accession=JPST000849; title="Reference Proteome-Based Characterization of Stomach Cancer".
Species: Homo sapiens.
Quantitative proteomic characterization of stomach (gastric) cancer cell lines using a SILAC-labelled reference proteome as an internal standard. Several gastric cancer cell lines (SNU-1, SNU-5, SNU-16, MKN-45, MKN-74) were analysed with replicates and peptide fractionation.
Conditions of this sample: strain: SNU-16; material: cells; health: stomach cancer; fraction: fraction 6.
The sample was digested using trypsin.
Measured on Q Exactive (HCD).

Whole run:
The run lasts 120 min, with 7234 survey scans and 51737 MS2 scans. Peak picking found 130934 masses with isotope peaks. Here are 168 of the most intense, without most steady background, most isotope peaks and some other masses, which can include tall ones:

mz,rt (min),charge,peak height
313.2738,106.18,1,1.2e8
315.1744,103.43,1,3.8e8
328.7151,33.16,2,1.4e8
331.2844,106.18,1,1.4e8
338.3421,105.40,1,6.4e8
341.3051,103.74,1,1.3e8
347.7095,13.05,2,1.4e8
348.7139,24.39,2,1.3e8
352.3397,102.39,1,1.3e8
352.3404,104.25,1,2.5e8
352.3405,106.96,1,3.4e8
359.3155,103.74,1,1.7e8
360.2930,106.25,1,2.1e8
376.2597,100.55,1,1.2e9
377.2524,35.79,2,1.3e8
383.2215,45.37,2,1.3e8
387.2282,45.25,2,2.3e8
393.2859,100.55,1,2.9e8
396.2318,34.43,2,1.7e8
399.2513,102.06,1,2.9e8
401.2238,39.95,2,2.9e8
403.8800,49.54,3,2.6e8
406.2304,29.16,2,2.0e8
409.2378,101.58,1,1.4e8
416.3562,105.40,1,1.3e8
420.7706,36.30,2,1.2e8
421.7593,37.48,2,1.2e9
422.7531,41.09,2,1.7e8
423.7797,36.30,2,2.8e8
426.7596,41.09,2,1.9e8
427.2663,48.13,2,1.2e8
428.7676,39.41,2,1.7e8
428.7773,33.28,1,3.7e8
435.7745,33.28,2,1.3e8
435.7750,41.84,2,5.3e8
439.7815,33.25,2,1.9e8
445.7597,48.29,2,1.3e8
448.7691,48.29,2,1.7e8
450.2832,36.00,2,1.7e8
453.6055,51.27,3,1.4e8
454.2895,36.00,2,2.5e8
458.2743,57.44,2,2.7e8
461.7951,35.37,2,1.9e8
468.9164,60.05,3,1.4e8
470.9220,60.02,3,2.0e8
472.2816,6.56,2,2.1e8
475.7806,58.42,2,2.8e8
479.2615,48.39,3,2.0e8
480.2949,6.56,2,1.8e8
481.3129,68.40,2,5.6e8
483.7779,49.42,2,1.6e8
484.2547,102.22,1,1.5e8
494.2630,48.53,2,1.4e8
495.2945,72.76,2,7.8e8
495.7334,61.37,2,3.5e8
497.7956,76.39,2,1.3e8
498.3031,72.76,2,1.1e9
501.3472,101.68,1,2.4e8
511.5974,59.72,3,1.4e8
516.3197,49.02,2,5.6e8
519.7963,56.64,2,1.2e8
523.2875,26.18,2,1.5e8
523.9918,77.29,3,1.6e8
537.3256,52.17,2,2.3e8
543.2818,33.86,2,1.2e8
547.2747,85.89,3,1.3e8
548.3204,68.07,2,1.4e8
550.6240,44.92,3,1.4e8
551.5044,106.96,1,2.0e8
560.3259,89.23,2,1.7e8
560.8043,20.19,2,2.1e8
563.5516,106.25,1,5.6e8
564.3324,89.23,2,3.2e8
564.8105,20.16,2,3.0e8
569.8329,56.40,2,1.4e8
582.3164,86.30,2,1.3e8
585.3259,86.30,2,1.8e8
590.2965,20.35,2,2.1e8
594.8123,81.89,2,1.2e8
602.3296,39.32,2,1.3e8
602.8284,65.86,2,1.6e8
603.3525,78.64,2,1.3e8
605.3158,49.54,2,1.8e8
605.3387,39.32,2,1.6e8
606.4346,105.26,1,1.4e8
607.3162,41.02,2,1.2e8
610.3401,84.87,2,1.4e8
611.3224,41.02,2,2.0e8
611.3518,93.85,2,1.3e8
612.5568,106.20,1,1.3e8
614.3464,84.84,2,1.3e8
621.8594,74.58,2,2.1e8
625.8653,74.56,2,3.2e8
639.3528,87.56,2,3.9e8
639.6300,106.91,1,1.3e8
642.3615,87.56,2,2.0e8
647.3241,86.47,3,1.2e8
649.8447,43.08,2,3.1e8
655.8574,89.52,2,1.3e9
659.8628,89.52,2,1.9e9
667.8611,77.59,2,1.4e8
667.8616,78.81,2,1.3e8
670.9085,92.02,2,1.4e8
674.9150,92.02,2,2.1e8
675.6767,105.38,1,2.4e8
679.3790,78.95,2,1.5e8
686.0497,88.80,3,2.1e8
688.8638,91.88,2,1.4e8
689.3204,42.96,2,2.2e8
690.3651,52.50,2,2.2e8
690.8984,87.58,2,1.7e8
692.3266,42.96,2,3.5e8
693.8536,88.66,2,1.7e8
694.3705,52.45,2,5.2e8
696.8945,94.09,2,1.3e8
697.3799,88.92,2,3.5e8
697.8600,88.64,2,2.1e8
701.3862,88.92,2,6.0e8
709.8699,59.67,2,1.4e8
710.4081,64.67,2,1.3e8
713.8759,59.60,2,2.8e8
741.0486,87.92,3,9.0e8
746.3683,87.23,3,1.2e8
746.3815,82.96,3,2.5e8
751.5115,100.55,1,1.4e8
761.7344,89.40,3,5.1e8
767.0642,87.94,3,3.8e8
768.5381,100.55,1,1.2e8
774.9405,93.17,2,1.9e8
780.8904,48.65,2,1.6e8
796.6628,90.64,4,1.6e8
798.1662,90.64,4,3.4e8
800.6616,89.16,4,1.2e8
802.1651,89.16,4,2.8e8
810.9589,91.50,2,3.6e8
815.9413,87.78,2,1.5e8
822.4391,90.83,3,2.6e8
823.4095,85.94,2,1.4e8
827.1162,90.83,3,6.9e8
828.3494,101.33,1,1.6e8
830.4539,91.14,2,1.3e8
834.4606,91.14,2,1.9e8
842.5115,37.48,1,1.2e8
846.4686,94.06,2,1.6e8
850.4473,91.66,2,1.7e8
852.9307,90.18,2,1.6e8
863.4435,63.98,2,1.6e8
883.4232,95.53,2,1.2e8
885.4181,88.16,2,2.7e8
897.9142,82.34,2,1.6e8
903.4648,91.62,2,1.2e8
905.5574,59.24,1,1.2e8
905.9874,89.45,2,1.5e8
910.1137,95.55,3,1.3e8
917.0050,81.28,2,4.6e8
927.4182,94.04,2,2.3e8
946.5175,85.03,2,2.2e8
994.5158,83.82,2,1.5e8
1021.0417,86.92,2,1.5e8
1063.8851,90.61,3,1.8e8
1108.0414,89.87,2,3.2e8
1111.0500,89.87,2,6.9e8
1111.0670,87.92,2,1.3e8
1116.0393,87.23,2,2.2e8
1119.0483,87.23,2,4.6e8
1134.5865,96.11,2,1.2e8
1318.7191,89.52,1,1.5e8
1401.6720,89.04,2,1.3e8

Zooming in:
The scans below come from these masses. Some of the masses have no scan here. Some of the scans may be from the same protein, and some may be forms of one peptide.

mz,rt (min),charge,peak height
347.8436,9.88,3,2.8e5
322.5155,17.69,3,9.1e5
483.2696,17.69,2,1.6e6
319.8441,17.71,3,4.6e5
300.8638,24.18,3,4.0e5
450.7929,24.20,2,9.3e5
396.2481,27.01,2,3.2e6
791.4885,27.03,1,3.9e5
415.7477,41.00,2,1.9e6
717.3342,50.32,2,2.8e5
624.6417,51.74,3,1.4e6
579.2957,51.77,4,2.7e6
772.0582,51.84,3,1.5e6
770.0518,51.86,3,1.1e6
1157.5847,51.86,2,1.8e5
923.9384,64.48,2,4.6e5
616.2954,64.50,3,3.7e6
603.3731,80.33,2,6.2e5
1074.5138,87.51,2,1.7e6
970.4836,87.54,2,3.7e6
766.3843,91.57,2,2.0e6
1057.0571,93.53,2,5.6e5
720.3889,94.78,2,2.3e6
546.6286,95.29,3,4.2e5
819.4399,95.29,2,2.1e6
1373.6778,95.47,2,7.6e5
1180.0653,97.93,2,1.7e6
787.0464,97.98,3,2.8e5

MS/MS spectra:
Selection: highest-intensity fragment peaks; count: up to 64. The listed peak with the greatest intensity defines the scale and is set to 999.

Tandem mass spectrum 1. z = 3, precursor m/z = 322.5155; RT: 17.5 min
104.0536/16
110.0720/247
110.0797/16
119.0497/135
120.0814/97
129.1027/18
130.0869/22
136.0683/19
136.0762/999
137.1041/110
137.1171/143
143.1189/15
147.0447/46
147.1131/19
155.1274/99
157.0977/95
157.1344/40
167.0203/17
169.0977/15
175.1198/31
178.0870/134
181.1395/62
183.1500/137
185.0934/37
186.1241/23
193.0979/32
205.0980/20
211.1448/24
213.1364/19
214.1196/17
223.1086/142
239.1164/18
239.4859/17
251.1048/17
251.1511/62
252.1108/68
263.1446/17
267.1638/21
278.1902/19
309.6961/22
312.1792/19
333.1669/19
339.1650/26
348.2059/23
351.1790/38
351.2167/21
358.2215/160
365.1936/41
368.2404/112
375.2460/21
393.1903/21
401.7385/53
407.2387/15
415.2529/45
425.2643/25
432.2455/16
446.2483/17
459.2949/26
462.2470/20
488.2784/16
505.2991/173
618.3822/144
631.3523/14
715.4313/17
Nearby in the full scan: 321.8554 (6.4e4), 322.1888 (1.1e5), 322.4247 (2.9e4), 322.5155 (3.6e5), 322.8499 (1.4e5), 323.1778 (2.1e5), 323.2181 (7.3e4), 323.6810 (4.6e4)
Peak identities: 136.0762 imm(Y), 110.0720 imm(H), 505.2991 y4, 358.2215 y6^2, 618.3822 y5, 137.1171 y1-H2O, 223.1086 a2, 183.1500 int. PL-CO, 368.2404 y3, 155.1274 y1, 157.0977 int. SP-CO, 252.1108 int. HN, 251.1511 int. LH, 401.7385 y7^2, 365.1936 int. LHN, 351.1790 int. HNV, 185.0934 int. SP, 211.1448 int. PL, 348.2059 int. PLH, 186.1241 int. NV-CO, 309.6961 y5^2, 351.2167 y3-NH3, 462.2470 int. PLHN, 251.1048 b2, 715.4313 y6, 214.1196 int. NV, 488.2784 y4-NH3
Rank 1: YSPLHNVK(+8.01)
ID confidence: high, 99%
From: Prolyl endopeptidase (PREP, P48147)

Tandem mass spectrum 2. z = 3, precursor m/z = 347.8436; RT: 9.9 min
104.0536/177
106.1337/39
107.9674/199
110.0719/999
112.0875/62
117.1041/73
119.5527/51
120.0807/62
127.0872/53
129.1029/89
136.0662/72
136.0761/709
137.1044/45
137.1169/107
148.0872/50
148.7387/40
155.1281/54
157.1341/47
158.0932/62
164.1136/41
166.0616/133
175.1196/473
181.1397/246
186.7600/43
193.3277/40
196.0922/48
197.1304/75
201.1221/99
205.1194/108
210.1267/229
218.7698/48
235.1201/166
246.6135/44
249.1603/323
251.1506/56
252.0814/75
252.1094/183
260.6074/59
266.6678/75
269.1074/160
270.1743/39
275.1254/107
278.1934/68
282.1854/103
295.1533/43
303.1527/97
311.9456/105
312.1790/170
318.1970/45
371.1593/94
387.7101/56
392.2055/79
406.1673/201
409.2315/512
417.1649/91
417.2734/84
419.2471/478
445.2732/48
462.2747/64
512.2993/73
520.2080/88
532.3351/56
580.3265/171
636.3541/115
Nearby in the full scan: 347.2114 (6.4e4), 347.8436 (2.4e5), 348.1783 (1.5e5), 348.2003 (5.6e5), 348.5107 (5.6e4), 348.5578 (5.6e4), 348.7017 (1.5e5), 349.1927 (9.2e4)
Peak identities: 110.0719 imm(H), 409.2315 y3, 175.1196 y1, 406.1673 b3, 104.0536 imm(M), 312.1790 y2, 269.1074 b2, 636.3541 y5, 205.1194 y3^2, 520.2080 b4, 392.2055 y3-NH3, 112.0875 imm(R-NH3), 158.0932 y1-NH3, 260.6074 b4^2, 295.1533 y2-NH3
Rank 1: MHHNIPHR
ID confidence: high, 99%
From: Citron Rho-interacting kinase (CIT, O14578)

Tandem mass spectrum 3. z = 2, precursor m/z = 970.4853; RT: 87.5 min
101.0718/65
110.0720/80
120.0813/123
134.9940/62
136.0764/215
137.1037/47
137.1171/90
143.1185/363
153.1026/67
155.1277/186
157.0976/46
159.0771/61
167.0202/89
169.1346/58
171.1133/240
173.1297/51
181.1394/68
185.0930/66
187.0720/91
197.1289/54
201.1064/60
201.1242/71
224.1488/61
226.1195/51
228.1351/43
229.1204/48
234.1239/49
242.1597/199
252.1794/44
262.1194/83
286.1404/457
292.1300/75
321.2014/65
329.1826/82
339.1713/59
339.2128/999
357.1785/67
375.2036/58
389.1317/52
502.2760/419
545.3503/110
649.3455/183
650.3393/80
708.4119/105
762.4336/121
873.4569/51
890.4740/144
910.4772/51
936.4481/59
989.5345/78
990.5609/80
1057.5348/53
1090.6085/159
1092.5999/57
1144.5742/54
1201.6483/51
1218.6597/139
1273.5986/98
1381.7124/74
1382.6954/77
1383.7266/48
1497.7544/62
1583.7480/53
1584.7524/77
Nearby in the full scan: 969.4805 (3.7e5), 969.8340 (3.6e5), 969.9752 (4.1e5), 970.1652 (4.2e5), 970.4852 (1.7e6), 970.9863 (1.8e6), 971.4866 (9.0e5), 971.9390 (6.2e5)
Peak identities: 339.2128 y3, 286.1404 b3, 502.2760 y4, 143.1185 a2, 171.1133 b2, 136.0764 imm(Y), 242.1597 y2, 155.1277 y1, 649.3455 y5, 1090.6085 y9, 1218.6597 y10, 120.0813 imm(F), 762.4336 y6, 1273.5986 b12-H2O, 187.0720 int. DA, 137.1171 y1-H2O, 329.1826 a4, 1584.7524 b14-H2O+i, 292.1300 int. YQ, 201.1242 int. TV, 357.1785 b4, 153.1026 b2-H2O, 185.0930 int. PS, 101.0718 imm(Q), 321.2014 y3-H2O, 159.0771 int. AS, 224.1488 y2-H2O, 339.1713 b4-H2O, 1583.7480 b14-H2O, 389.1317 int. DASD, 1201.6483 y10-NH3, 873.4569 y7-NH3, 173.1297 int. TV-CO, 229.1204 int. ID, 157.0976 int. PS-CO, 228.1351 int. VQ
Rank 1: GIDASDYQTVQIFYPSK(+8.01)
ID confidence: high, 99%
From: Prolyl endopeptidase (PREP, P48147)

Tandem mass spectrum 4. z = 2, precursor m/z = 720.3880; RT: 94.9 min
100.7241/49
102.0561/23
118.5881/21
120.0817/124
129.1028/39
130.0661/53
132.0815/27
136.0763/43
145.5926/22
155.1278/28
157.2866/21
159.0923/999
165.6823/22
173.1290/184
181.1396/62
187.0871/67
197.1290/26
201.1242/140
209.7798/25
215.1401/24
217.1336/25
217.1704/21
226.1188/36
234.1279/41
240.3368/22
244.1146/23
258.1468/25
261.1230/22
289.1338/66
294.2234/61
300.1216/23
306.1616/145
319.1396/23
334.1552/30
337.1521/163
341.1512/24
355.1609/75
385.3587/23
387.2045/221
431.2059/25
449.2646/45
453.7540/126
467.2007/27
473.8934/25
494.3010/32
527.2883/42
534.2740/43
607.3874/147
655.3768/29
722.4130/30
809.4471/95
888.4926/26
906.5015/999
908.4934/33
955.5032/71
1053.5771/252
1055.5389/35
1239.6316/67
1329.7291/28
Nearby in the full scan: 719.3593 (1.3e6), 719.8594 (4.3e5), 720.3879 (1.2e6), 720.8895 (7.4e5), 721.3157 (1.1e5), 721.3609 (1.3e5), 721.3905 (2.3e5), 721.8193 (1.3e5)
Peak identities: 906.5015 y8, 159.0923 imm(W), 1053.5771 y9, 387.2045 b3, 173.1290 a2, 607.3874 y5, 306.1616 int. WF-CO, 201.1242 b2, 453.7540 y8^2, 120.0817 imm(F), 809.4471 y7, 181.1396 y1, 294.2234 y2, 534.2740 b4, 527.2883 y9^2, 494.3010 y4, 722.4130 y6, 334.1552 int. WF, 888.4926 y8-H2O, 431.2059 int. WFP, 300.1216 int. PSD, 102.0561 imm(E)
Rank 1: SLWFPSDLAELR(+6.02)
ID confidence: high, 99%
From: Transmembrane protein 41A (TMEM41A, Q96HV5)

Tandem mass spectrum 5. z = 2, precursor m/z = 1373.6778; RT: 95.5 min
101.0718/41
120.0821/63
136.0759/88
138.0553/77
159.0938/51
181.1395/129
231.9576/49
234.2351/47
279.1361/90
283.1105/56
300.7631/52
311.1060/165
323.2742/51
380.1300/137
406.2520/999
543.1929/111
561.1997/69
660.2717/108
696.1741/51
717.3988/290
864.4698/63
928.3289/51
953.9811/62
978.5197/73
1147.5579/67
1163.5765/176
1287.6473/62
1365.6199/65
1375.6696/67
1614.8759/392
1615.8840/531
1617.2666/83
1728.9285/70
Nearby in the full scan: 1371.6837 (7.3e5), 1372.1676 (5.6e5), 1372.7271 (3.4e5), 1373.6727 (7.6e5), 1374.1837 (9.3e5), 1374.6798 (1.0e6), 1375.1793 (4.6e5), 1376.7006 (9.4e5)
Peak identities: 406.2520 y3, 1615.8840 y14+i, 1614.8759 y14, 717.3988 y6, 311.1060 b2, 380.1300 b3-H2O, 181.1395 y1, 543.1929 b4-H2O, 660.2717 b5, 136.0759 imm(Y), 978.5197 y8, 561.1997 b4, 864.4698 y7, 120.0821 imm(F), 283.1105 a2, 101.0718 imm(Q)
Rank 1: M(+15.99)YSYVTEELPQLINANFPVDPQR(+6.02)
ID confidence: fairly high, 90%
From: S-formylglutathione hydrolase (ESD, P10768)

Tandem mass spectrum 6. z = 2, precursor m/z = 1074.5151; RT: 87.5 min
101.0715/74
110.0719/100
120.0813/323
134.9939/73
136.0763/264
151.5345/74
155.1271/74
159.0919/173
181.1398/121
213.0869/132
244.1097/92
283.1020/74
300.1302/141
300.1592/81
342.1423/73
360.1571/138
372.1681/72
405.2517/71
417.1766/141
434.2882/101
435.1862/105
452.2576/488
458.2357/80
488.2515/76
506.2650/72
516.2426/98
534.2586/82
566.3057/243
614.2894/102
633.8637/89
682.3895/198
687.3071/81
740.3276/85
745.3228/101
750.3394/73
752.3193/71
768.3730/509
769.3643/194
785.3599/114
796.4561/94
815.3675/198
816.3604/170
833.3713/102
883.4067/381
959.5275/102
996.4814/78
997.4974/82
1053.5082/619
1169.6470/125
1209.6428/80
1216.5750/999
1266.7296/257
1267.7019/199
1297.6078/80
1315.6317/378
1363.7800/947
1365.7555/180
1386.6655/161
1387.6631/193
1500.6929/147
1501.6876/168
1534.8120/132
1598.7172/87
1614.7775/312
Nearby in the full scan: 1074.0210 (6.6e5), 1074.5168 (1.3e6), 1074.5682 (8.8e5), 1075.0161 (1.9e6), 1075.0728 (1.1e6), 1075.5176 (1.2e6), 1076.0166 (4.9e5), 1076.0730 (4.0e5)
Peak identities: 1216.5750 y11, 1053.5082 y10, 768.3730 y7, 452.2576 y4, 883.4067 y8, 1315.6317 y12, 120.0813 imm(F), 1614.7775 y15, 136.0763 imm(Y), 566.3057 y5, 815.3675 b8-H2O, 1387.6631 y13+i, 816.3604 b8-NH3, 1501.6876 y14+i, 1386.6655 y13, 1500.6929 y14, 417.1766 b4-H2O, 300.1302 int. NNA, 360.1571 b3-H2O, 213.0869 b2-H2O, 181.1398 y1, 435.1862 b4, 833.3713 b8, 745.3228 b7-NH3, 516.2426 b5-H2O, 534.2586 b5, 1297.6078 y12-H2O, 996.4814 y9
Rank 1: ETFGVNNAVYGIDAMNPSSR(+6.02)
ID confidence: high, 99%
From: Eukaryotic translation initiation factor 3 subunit J (EIF3J, O75822)

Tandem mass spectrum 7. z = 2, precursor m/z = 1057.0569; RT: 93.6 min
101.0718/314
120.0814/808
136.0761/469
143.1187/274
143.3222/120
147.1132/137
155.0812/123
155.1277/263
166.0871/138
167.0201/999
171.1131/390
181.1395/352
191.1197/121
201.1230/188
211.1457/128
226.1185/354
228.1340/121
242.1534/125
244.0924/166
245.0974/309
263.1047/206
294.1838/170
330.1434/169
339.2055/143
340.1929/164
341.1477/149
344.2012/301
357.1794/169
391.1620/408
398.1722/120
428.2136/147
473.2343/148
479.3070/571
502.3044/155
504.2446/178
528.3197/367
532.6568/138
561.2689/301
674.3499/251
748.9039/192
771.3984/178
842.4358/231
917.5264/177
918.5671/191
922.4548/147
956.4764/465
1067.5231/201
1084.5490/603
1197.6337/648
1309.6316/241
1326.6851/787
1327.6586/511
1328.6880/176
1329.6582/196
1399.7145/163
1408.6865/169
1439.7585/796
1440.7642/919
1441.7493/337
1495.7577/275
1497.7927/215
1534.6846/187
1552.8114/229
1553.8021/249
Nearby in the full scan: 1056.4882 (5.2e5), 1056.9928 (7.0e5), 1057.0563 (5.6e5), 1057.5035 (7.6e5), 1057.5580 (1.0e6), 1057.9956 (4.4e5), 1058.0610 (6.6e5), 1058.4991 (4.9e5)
Peak identities: 1440.7642 y12+i, 120.0814 imm(F), 1439.7585 y12, 1326.6851 y11, 1197.6337 y10, 1084.5490 y9, 136.0761 imm(Y), 956.4764 y8, 391.1620 int. FDQ, 171.1131 b2, 528.3197 y4, 181.1395 y1, 101.0718 imm(Q), 344.2012 y2, 561.2689 b5, 143.1187 a2, 674.3499 b6, 1309.6316 y11-NH3, 842.4358 y7, 263.1047 int. FD, 1067.5231 y9-NH3, 504.2446 int. FDQI, 771.3984 y6, 357.1794 int. DQI, 244.0924 int. DQ, 428.2136 int. QDAI
Rank 1: AVFDQIIELQNAQDAIYR(+6.02)
ID confidence: high, 99%
From: Gamma-tubulin complex component 3 (TUBGCP3, Q96CW5)

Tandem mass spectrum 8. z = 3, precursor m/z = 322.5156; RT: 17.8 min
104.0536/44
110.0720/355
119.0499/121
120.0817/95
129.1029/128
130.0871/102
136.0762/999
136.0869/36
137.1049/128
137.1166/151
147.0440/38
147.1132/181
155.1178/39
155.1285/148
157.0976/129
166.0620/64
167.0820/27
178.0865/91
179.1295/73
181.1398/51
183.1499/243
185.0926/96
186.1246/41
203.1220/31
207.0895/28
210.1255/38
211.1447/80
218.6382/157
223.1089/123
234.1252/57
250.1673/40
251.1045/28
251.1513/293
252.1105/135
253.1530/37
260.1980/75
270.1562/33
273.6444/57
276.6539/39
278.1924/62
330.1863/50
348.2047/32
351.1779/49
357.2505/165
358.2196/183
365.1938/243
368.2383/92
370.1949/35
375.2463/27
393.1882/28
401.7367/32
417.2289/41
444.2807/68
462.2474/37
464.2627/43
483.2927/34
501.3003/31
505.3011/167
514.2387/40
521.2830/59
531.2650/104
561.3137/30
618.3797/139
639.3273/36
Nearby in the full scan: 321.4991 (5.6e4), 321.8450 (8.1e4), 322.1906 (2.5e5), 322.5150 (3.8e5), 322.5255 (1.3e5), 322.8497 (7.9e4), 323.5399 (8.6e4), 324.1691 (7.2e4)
Same precursor as scan 1 and at about the same time. Recurring here: scan 1's b2, y1, y3, y4, y5, y6^2 and y7^2.
Peak identities: 136.0762 imm(Y), 110.0720 imm(H), 365.1938 int. LHN, 358.2196 y6^2, 505.3011 y4, 137.1166 y1-H2O, 155.1285 y1, 618.3797 y5, 223.1089 a2, 368.2383 y3, 351.1779 int. HNV, 464.2627 int. LHNV, 462.2474 int. PLHN, 253.1530 y4^2, 348.2047 int. PLH, 401.7367 y7^2, 561.3137 int. PLHNV, 251.1045 b2
Rank 1: YSPLHNVK(+8.01)
ID confidence: high, 99%
From: Prolyl endopeptidase (PREP, P48147)

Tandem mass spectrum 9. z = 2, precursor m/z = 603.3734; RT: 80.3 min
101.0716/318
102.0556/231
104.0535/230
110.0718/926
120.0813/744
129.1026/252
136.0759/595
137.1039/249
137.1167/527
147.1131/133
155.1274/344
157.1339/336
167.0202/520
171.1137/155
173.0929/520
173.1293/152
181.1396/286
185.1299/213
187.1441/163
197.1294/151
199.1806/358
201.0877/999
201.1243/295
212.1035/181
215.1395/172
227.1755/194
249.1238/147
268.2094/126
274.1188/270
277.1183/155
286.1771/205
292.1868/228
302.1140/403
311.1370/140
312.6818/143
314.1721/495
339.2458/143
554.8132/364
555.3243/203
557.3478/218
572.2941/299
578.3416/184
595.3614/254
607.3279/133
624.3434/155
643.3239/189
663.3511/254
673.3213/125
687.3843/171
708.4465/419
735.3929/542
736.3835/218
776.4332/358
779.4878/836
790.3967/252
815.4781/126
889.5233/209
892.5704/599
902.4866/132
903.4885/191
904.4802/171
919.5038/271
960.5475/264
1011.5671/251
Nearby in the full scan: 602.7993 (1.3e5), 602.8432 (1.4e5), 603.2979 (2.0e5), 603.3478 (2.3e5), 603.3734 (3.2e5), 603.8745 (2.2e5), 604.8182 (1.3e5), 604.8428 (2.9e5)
Peak identities: 201.0877 b2, 779.4878 y7, 892.5704 y8, 137.1167 y1-H2O, 173.0929 a2, 314.1721 b3, 708.4465 y6, 155.1274 y1, 101.0716 imm(Q), 595.3614 y5, 102.0556 imm(E), 286.1771 a3, 578.3416 y5-NH3, 339.2458 y3, 268.2094 y2
Rank 1: AEILALQQALK(+8.01)
ID confidence: high, 99%
From: Citron Rho-interacting kinase (CIT, O14578)

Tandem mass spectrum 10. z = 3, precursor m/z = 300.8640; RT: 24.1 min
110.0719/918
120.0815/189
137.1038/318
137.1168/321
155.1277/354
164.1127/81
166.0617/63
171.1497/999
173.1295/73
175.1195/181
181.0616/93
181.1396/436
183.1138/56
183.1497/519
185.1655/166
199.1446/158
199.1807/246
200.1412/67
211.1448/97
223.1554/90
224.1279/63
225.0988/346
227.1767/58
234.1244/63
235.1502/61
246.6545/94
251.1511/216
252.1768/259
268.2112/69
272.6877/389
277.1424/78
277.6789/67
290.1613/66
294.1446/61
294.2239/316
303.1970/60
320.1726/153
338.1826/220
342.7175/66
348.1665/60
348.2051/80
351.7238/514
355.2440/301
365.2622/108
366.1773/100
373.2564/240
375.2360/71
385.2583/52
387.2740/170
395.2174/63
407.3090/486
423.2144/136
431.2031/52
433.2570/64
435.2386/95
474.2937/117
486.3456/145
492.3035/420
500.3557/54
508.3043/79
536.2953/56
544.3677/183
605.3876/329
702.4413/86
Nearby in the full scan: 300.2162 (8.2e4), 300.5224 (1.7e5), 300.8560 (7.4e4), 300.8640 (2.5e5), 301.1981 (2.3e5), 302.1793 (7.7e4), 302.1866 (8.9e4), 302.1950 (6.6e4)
Peak identities: 171.1497 a2, 110.0719 imm(H), 351.7238 y6^2, 492.3035 y4, 155.1277 y1, 605.3876 y5, 137.1168 y1-H2O, 355.2440 y3, 338.1826 int. LHS, 199.1446 b2, 320.1726 int. LHS-H2O, 474.2937 y4-H2O, 435.2386 int. PLHS, 246.6545 y4^2, 702.4413 y6, 348.2051 int. PLH, 268.2112 y2, 342.7175 y6-H2O^2, 303.1970 y5^2
Rank 1: VVPLHSLK(+8.01)
ID confidence: high, 99%
From: Prolyl endopeptidase (PREP, P48147)

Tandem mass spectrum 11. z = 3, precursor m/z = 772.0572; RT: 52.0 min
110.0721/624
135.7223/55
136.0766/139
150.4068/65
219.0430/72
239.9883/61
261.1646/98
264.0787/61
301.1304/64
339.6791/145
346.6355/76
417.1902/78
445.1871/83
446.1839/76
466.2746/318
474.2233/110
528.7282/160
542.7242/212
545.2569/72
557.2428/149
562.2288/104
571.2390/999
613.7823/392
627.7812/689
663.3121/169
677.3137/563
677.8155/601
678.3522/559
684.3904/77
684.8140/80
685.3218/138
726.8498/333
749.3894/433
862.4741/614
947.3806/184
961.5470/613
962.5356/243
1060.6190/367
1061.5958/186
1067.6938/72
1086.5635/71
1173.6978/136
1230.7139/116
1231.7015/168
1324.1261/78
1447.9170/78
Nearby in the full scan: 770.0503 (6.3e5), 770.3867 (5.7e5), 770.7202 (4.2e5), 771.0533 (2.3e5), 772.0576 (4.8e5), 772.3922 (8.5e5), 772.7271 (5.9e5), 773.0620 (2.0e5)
Peak identities: 571.2390 b11^2, 627.7812 b12^2, 110.0721 imm(H), 862.4741 y8, 961.5470 y9, 677.8155 b13^2+i, 677.3137 b13^2, 678.3522 y6, 749.3894 y7, 1060.6190 y10, 726.8498 b14^2, 466.2746 y4, 542.7242 b10^2, 947.3806 b9, 339.6791 y6^2, 136.0766 imm(Y), 1173.6978 y11, 1230.7139 y12, 562.2288 b11-H2O^2, 261.1646 y2-NH3, 445.1871 b4, 417.1902 a4, 684.3904 y13^2, 301.1304 int. YH
Rank 1: SGYHQSASEHGLVVIAPDTSPR(+6.02)
ID confidence: fairly high, 90%
From: S-formylglutathione hydrolase (ESD, P10768)

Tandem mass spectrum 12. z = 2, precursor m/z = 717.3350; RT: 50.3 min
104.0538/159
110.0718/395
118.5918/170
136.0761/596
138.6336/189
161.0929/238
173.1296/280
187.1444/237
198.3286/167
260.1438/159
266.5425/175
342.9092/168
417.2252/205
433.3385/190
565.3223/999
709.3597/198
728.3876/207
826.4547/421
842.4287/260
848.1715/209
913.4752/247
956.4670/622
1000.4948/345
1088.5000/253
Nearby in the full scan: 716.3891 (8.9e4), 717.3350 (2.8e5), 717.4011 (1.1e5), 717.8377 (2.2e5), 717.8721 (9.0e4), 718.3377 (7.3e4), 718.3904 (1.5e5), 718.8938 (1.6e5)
Peak identities: 565.3223 y4, 956.4670 y7, 136.0761 imm(Y), 842.4287 y6, 161.0929 a2, 728.3876 y5, 104.0538 imm(M)
Rank 1: TSGTMNNYPTWR(+6.02)
ID confidence: fairly high, 90%
From: [F-actin]-monooxygenase MICAL1 (MICAL1, Q8TDZ2)

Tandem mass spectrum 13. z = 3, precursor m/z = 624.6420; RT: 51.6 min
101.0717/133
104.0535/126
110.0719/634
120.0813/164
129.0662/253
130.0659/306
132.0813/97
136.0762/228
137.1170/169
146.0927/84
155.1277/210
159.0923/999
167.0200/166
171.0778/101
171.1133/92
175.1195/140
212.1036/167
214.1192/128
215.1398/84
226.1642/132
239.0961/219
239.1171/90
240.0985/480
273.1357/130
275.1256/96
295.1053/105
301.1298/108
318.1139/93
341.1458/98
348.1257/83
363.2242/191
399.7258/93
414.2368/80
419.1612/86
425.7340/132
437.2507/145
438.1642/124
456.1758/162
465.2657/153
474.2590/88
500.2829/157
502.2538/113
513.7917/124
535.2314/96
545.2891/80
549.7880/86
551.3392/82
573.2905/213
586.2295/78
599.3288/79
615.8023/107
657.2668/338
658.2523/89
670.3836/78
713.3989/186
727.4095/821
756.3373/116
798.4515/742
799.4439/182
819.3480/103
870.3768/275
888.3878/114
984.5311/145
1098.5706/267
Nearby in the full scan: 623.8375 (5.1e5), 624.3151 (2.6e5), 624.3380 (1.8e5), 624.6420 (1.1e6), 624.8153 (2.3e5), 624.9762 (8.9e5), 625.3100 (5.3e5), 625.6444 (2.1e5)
Peak identities: 159.0923 imm(W), 727.4095 y7, 798.4515 y8, 110.0719 imm(H), 240.0985 b2-NH3, 657.2668 b6-H2O, 870.3768 b8-H2O, 1098.5706 y10, 129.0662 int. AG, 155.1277 y1, 363.2242 y3, 137.1170 y1-H2O, 456.1758 b4-NH3, 500.2829 y4, 984.5311 y9, 101.0717 a1, 226.1642 y2, 273.1357 int. NW-CO, 214.1192 int. VN, 104.0535 imm(M), 756.3373 b7-H2O, 888.3878 b8, 301.1298 int. NW, 341.1458 b3-NH3, 275.1256 int. HH, 399.7258 y8^2, 318.1139 int. DMA, 171.1133 int. AV, 239.1171 b2-H2O, 658.2523 b6-NH3, 549.7880 y10^2, 419.1612 int. TDMA, 348.1257 int. TDM, 599.3288 y11^2, 670.3836 y6, 586.2295 b5-H2O
Rank 1: QQTDMAVNWAGGLHHAK(+8.01)
ID confidence: high, 99%
From: Histone deacetylase 2 (HDAC2, Q92769)

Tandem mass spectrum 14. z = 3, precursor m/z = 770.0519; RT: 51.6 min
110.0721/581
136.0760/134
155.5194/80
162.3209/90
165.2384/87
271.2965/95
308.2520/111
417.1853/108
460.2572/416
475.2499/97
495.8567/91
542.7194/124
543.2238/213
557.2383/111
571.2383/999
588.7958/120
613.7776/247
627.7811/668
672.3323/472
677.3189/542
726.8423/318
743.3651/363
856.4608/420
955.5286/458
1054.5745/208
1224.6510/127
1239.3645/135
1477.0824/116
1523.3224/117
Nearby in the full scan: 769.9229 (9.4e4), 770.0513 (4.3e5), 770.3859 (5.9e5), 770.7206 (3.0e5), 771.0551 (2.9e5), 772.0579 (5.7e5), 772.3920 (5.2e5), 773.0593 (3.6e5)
Relative to scan 11, this peptide measures about 6.02 Da lighter. The peaks in common include scan 11's b10^2, b11^2, b12^2, b13^2 and b14^2. Shifted by that mass: scan 11's y4 to 460.2572, y6 to 672.3323, y7 to 743.3651, y8 to 856.4608, y9 to 955.5286.
Peak identities: 571.2383 b11^2, 627.7811 b12^2, 110.0721 imm(H), 677.3189 b13^2, 672.3323 y6, 955.5286 y9, 856.4608 y8, 460.2572 y4, 743.3651 y7, 726.8423 b14^2, 1054.5745 y10, 136.0760 imm(Y), 542.7194 b10^2
Rank 1: SGYHQSASEHGLVVIAPDTSPR
ID confidence: fairly high, 90%
From: S-formylglutathione hydrolase (ESD, P10768)

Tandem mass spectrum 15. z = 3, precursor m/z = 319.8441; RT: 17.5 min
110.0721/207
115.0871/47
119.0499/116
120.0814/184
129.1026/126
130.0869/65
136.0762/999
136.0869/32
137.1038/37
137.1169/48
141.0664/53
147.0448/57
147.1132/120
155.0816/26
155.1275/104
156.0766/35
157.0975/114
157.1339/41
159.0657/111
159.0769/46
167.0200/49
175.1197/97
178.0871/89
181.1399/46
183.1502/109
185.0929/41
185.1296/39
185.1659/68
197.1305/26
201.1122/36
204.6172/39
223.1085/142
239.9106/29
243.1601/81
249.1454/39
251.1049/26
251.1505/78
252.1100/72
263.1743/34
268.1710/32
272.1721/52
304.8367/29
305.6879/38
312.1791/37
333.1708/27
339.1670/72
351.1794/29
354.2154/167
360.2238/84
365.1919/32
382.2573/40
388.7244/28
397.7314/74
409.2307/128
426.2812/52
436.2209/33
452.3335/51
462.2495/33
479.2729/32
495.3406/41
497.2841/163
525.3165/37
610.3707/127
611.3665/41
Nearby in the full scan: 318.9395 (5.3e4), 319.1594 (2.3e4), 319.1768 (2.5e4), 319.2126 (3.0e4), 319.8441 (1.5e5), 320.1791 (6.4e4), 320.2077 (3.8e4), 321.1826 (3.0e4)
Relative to scan 1, the neutral mass is about 8.01 Da lighter. The peaks in common include that scan's b2. Shifted by that mass, divided by the ion's charge: that scan's y1 to 147.1132, y3 to 360.2238, y4 to 497.2841, y5 to 610.3707, y5^2 to 305.6879.
Peak identities: 136.0762 imm(Y), 110.0721 imm(H), 354.2154 y6^2, 497.2841 y4, 223.1085 a2, 610.3707 y5, 129.1026 y1-H2O, 147.1132 y1, 157.0975 int. SP-CO, 360.2238 y3, 251.1505 int. LH, 397.7314 y7^2, 252.1100 int. HN, 130.0869 y1-NH3, 185.0929 int. SP, 249.1454 y4^2, 305.6879 y5^2, 462.2495 int. PLHN, 479.2729 y4-H2O, 365.1919 int. LHN, 351.1794 int. HNV, 388.7244 y7-H2O^2, 251.1049 b2
Rank 1: YSPLHNVK
ID confidence: high, 99%
From: Prolyl endopeptidase (PREP, P48147)

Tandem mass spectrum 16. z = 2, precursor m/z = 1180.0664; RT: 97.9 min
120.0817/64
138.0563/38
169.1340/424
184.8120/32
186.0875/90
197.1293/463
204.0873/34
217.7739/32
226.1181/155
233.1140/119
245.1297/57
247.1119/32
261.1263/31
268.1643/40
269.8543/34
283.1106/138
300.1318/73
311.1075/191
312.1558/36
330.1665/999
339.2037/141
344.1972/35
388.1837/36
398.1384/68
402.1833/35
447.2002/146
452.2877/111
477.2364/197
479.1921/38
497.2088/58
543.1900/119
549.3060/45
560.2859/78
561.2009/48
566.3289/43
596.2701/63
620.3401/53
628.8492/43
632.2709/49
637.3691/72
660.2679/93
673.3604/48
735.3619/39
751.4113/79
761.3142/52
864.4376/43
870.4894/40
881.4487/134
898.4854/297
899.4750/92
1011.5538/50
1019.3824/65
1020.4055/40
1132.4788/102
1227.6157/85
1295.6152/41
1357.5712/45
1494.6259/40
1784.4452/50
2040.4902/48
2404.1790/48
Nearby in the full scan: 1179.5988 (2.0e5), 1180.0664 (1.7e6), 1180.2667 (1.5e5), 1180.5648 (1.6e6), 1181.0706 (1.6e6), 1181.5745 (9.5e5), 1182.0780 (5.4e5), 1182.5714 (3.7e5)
Against scan 5, this peptide measures about 387.22 Da lighter. Shared peaks include that scan's b2, b4 and b5. Shifted by that mass: that scan's y6 to 330.1665 (y3 here), y7 to 477.2364 (y4 here).
Peak identities: 330.1665 y3, 477.2364 y4, 311.1075 b2, 447.2002 int. NANF, 339.2037 int. LPQ, 283.1106 a2, 233.1140 y2, 543.1900 b4-H2O, 452.2877 int. LPQL, 1132.4788 b9, 660.2679 b5, 1227.6157 y11, 300.1318 int. NAN, 637.3691 int. PQLINA, 398.1384 b3, 1019.3824 b8, 120.0817 imm(F), 596.2701 b5-CH4SO, 761.3142 b6, 632.2709 a5, 561.2009 b4, 1357.5712 b11, 566.3289 int. PQLIN, 312.1558 y3-H2O, 344.1972 int. FPV
Rank 1: M(+15.99)YSYVTEELPQLINANFPVD
ID confidence: high, 99%
From: S-formylglutathione hydrolase (ESD, P10768)

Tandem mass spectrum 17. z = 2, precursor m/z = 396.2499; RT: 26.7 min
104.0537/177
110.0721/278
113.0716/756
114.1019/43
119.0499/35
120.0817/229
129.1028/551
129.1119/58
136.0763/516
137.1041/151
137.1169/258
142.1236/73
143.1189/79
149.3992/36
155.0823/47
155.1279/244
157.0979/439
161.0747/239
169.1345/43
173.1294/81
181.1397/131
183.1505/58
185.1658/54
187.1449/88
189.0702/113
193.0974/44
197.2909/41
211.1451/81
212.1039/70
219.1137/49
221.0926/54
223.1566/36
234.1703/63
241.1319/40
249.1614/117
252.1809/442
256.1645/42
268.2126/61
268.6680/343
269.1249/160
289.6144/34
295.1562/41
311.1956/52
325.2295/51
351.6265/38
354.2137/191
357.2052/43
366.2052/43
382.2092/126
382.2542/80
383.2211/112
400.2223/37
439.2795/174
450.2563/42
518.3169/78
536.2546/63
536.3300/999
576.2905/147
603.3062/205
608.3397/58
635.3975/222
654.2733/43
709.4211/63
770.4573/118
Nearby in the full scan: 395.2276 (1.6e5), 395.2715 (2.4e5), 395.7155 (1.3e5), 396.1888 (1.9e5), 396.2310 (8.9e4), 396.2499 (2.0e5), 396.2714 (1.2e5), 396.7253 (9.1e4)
Peak identities: 536.3300 y6, 129.1028 a2, 157.0979 b2, 268.6680 y6^2, 137.1169 y1-H2O, 155.1279 y1, 635.3975 y7, 439.2795 y5, 269.1249 int. PGGG, 382.2092 int. PGGGL, 382.2542 y4, 212.1039 int. PGG, 268.2126 y2, 325.2295 y3, 256.1645 b3
Rank 1: GVVPGGGLK(+8.01)
ID confidence: high, 99%
From: Eukaryotic translation initiation factor 3 subunit J (EIF3J, O75822)

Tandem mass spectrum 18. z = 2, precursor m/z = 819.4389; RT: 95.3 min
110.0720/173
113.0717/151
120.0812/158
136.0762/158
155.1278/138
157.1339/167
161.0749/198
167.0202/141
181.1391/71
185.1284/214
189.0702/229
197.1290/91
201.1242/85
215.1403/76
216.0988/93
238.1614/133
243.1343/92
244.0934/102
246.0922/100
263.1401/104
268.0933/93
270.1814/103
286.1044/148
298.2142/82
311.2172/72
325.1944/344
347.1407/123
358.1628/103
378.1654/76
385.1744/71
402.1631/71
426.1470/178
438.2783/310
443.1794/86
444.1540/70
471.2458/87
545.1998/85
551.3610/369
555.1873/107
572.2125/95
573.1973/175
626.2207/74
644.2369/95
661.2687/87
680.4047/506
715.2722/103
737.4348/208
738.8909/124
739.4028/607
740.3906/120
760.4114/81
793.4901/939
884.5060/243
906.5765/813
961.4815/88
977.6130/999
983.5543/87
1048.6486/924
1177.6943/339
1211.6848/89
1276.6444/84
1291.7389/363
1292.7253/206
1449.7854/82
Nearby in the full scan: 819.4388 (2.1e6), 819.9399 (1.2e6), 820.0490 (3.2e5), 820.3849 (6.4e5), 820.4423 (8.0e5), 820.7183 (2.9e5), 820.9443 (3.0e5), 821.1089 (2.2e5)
Peak identities: 977.6130 y9, 793.4901 y7, 1048.6486 y10, 906.5765 y8, 680.4047 y6, 551.3610 y5, 1291.7389 y12, 325.1944 y3, 1177.6943 y11, 438.2783 y4, 189.0702 b2, 185.1284 int. AI, 161.0749 a2, 573.1973 b6-NH3, 157.1339 int. AI-CO, 238.1614 y2, 347.1407 b4, 715.2722 b8-NH3, 244.0934 int. NE, 246.0922 b3, 572.2125 b6-H2O, 644.2369 b7-NH3, 216.0988 int. TN, 243.1343 int. IE, 661.2687 b7, 201.1242 int. LS, 298.2142 int. AII, 215.1403 int. IE-CO, 402.1631 int. GTNE, 181.1391 y1, 444.1540 b5-NH3
Rank 1: GMGTNEAAIIEILSGR(+6.02)
ID confidence: high, 99%
From: Annexin A13 (ANXA13, P27216)

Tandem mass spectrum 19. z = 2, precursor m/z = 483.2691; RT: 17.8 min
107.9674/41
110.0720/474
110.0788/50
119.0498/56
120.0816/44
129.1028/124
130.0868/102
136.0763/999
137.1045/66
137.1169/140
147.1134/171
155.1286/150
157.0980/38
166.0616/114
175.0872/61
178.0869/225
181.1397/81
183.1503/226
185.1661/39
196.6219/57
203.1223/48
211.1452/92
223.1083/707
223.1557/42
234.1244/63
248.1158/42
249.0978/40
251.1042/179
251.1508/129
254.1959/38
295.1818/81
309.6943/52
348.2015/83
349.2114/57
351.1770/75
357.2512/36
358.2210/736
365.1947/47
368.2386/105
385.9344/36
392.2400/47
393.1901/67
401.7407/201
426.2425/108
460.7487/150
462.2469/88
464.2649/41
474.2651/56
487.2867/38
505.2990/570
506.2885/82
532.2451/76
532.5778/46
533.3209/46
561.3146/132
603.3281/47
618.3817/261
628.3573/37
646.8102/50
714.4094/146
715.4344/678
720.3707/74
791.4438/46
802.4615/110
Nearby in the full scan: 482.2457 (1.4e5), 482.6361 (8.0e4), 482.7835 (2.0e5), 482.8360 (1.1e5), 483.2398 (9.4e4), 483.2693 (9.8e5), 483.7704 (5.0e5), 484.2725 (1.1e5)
The same neutral mass as scan 1, in a different charge state and at about the same time. Recurring here: that scan's y1, y3, y4, y5, y5^2, y6, y6^2 and y7^2.
Peak identities: 136.0763 imm(Y), 358.2210 y6^2, 223.1083 a2, 715.4344 y6, 505.2990 y4, 110.0720 imm(H), 618.3817 y5, 183.1503 int. PL-CO, 401.7407 y7^2, 251.1042 b2, 155.1286 y1, 137.1169 y1-H2O, 561.3146 int. PLHNV, 251.1508 int. LH, 802.4615 y7, 368.2386 y3, 211.1452 int. PL, 462.2469 int. PLHN, 348.2015 int. PLH, 351.1770 int. HNV, 474.2651 parent-H2O^2, 309.6943 y5^2, 365.1947 int. LHN, 223.1557 int. LH-CO, 464.2649 int. LHNV, 487.2867 y4-H2O, 254.1959 y2
Rank 1: YSPLHNVK(+8.01)
ID confidence: high, 99%
From: Prolyl endopeptidase (PREP, P48147)

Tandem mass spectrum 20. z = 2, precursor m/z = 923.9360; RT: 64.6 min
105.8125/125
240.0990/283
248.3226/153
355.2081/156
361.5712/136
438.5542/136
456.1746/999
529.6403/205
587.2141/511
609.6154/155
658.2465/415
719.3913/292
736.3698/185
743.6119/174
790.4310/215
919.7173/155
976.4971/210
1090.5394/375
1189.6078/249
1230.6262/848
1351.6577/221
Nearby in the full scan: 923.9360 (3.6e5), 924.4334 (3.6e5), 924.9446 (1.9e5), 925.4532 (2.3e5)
Peak identities: 456.1746 b4, 587.2141 b5, 658.2465 b6, 1090.5394 y10, 719.3913 y7, 240.0990 b2, 1189.6078 y11, 790.4310 y8, 976.4971 y9, 355.2081 y3
Rank 1: (-17.03)-QQTDMAVNWAGGLHHAK
ID confidence: high, 99%
From: Histone deacetylase 2 (HDAC2, Q92769)

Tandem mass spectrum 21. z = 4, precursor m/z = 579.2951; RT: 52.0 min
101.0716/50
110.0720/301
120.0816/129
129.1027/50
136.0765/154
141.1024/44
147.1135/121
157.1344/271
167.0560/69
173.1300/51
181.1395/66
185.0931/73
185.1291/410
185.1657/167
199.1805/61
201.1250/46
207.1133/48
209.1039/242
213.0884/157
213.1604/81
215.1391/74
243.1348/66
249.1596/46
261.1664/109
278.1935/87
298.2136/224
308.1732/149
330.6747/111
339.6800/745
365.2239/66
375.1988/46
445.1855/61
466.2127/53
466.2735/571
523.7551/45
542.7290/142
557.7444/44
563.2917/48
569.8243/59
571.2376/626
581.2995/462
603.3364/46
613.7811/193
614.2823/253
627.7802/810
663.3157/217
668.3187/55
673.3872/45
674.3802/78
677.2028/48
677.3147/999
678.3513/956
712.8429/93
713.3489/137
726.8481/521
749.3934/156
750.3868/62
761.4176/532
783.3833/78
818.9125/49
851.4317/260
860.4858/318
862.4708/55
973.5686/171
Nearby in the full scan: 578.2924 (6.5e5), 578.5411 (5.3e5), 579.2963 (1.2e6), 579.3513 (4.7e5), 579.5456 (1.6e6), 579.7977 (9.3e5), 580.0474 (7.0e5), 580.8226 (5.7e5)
The same neutral mass as scan 11, at another charge and at about the same time. The peaks in common include scan 11's b12^2, b13^2, b14^2, y4, y6, y6^2, y7 and y8.
Peak identities: 677.3147 b13^2, 678.3513 y6, 627.7802 b12^2, 339.6800 y6^2, 571.2376 b11^2, 466.2735 y4, 726.8481 b14^2, 581.2995 y5, 185.1291 int. IA, 110.0720 imm(H), 157.1344 int. IA-CO, 185.1657 int. LV-CO, 213.0884 int. PD, 749.3934 y7, 136.0765 imm(Y), 308.1732 int. HGL, 542.7290 b10^2, 330.6747 y6-H2O^2, 261.1664 y2-NH3, 278.1935 y2, 213.1604 int. LV, 783.3833 b15^2, 185.0931 int. SP, 365.2239 y3, 181.1395 y1, 445.1855 b4, 862.4708 y8, 101.0716 imm(Q), 818.9125 b16^2, 563.2917 y5-H2O, 375.1988 y7^2
Rank 1: SGYHQSASEHGLVVIAPDTSPR(+6.02)
ID confidence: high, 99%
From: S-formylglutathione hydrolase (ESD, P10768)

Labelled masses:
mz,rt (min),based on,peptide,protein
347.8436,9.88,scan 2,MHHNIPHR,CIT
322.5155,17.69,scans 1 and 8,YSPLHNVK(+8.01),PREP
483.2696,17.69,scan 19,YSPLHNVK(+8.01),PREP
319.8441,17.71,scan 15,YSPLHNVK,PREP
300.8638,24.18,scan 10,VVPLHSLK(+8.01),PREP
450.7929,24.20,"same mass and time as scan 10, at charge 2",VVPLHSLK(+8.01),PREP
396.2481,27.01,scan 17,GVVPGGGLK(+8.01),EIF3J
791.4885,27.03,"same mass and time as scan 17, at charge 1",GVVPGGGLK(+8.01),EIF3J
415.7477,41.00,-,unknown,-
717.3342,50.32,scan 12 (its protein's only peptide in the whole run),TSGTMNNYPTWR(+6.02),MICAL1 (rests on one peptide)
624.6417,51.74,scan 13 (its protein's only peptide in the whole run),QQTDMAVNWAGGLHHAK(+8.01),HDAC2 (rests on one peptide)
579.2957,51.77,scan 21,SGYHQSASEHGLVVIAPDTSPR(+6.02),ESD
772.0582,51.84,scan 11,SGYHQSASEHGLVVIAPDTSPR(+6.02),ESD
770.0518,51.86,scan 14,SGYHQSASEHGLVVIAPDTSPR,ESD
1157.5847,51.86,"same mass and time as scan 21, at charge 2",SGYHQSASEHGLVVIAPDTSPR(+6.02),ESD
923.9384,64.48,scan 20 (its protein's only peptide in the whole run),(-17.03)-QQTDMAVNWAGGLHHAK,HDAC2 (rests on one peptide)
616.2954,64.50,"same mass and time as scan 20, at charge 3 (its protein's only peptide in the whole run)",(-17.03)-QQTDMAVNWAGGLHHAK,HDAC2 (rests on one peptide)
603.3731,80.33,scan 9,AEILALQQALK(+8.01),CIT
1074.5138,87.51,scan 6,ETFGVNNAVYGIDAMNPSSR(+6.02),EIF3J
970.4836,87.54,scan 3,GIDASDYQTVQIFYPSK(+8.01),PREP
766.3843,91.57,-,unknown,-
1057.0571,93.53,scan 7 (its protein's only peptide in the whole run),AVFDQIIELQNAQDAIYR(+6.02),TUBGCP3 (rests on one peptide)
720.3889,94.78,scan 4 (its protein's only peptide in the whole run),SLWFPSDLAELR(+6.02),TMEM41A (rests on one peptide)
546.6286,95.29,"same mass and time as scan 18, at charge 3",GMGTNEAAIIEILSGR(+6.02),ANXA13
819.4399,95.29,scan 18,GMGTNEAAIIEILSGR(+6.02),ANXA13
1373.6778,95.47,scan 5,M(+15.99)YSYVTEELPQLINANFPVDPQR(+6.02),ESD
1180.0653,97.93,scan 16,M(+15.99)YSYVTEELPQLINANFPVD,ESD
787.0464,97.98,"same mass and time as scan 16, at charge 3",M(+15.99)YSYVTEELPQLINANFPVD,ESD

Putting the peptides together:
- Scans 1, 3, 8, 10, 15 and 19: 3 peptides of Prolyl endopeptidase (PREP, P48147). These scans cover residues 429-445, 614-621 and 644-651 of its 710 residues.
- Scans 2 and 9: 2 peptides of Citron Rho-interacting kinase (CIT, O14578). These scans cover residues 1098-1108 and 1357-1364 of its 2027 residues.
- Scans 5, 11, 14, 16 and 21: 3 peptides of S-formylglutathione hydrolase (ESD, P10768). These scans cover residues 65-86 and 120-142 of its 282 residues.
- Scans 6 and 17: 2 peptides of Eukaryotic translation initiation factor 3 subunit J (EIF3J, O75822). These scans cover residues 134-153 and 225-233 of its 258 residues.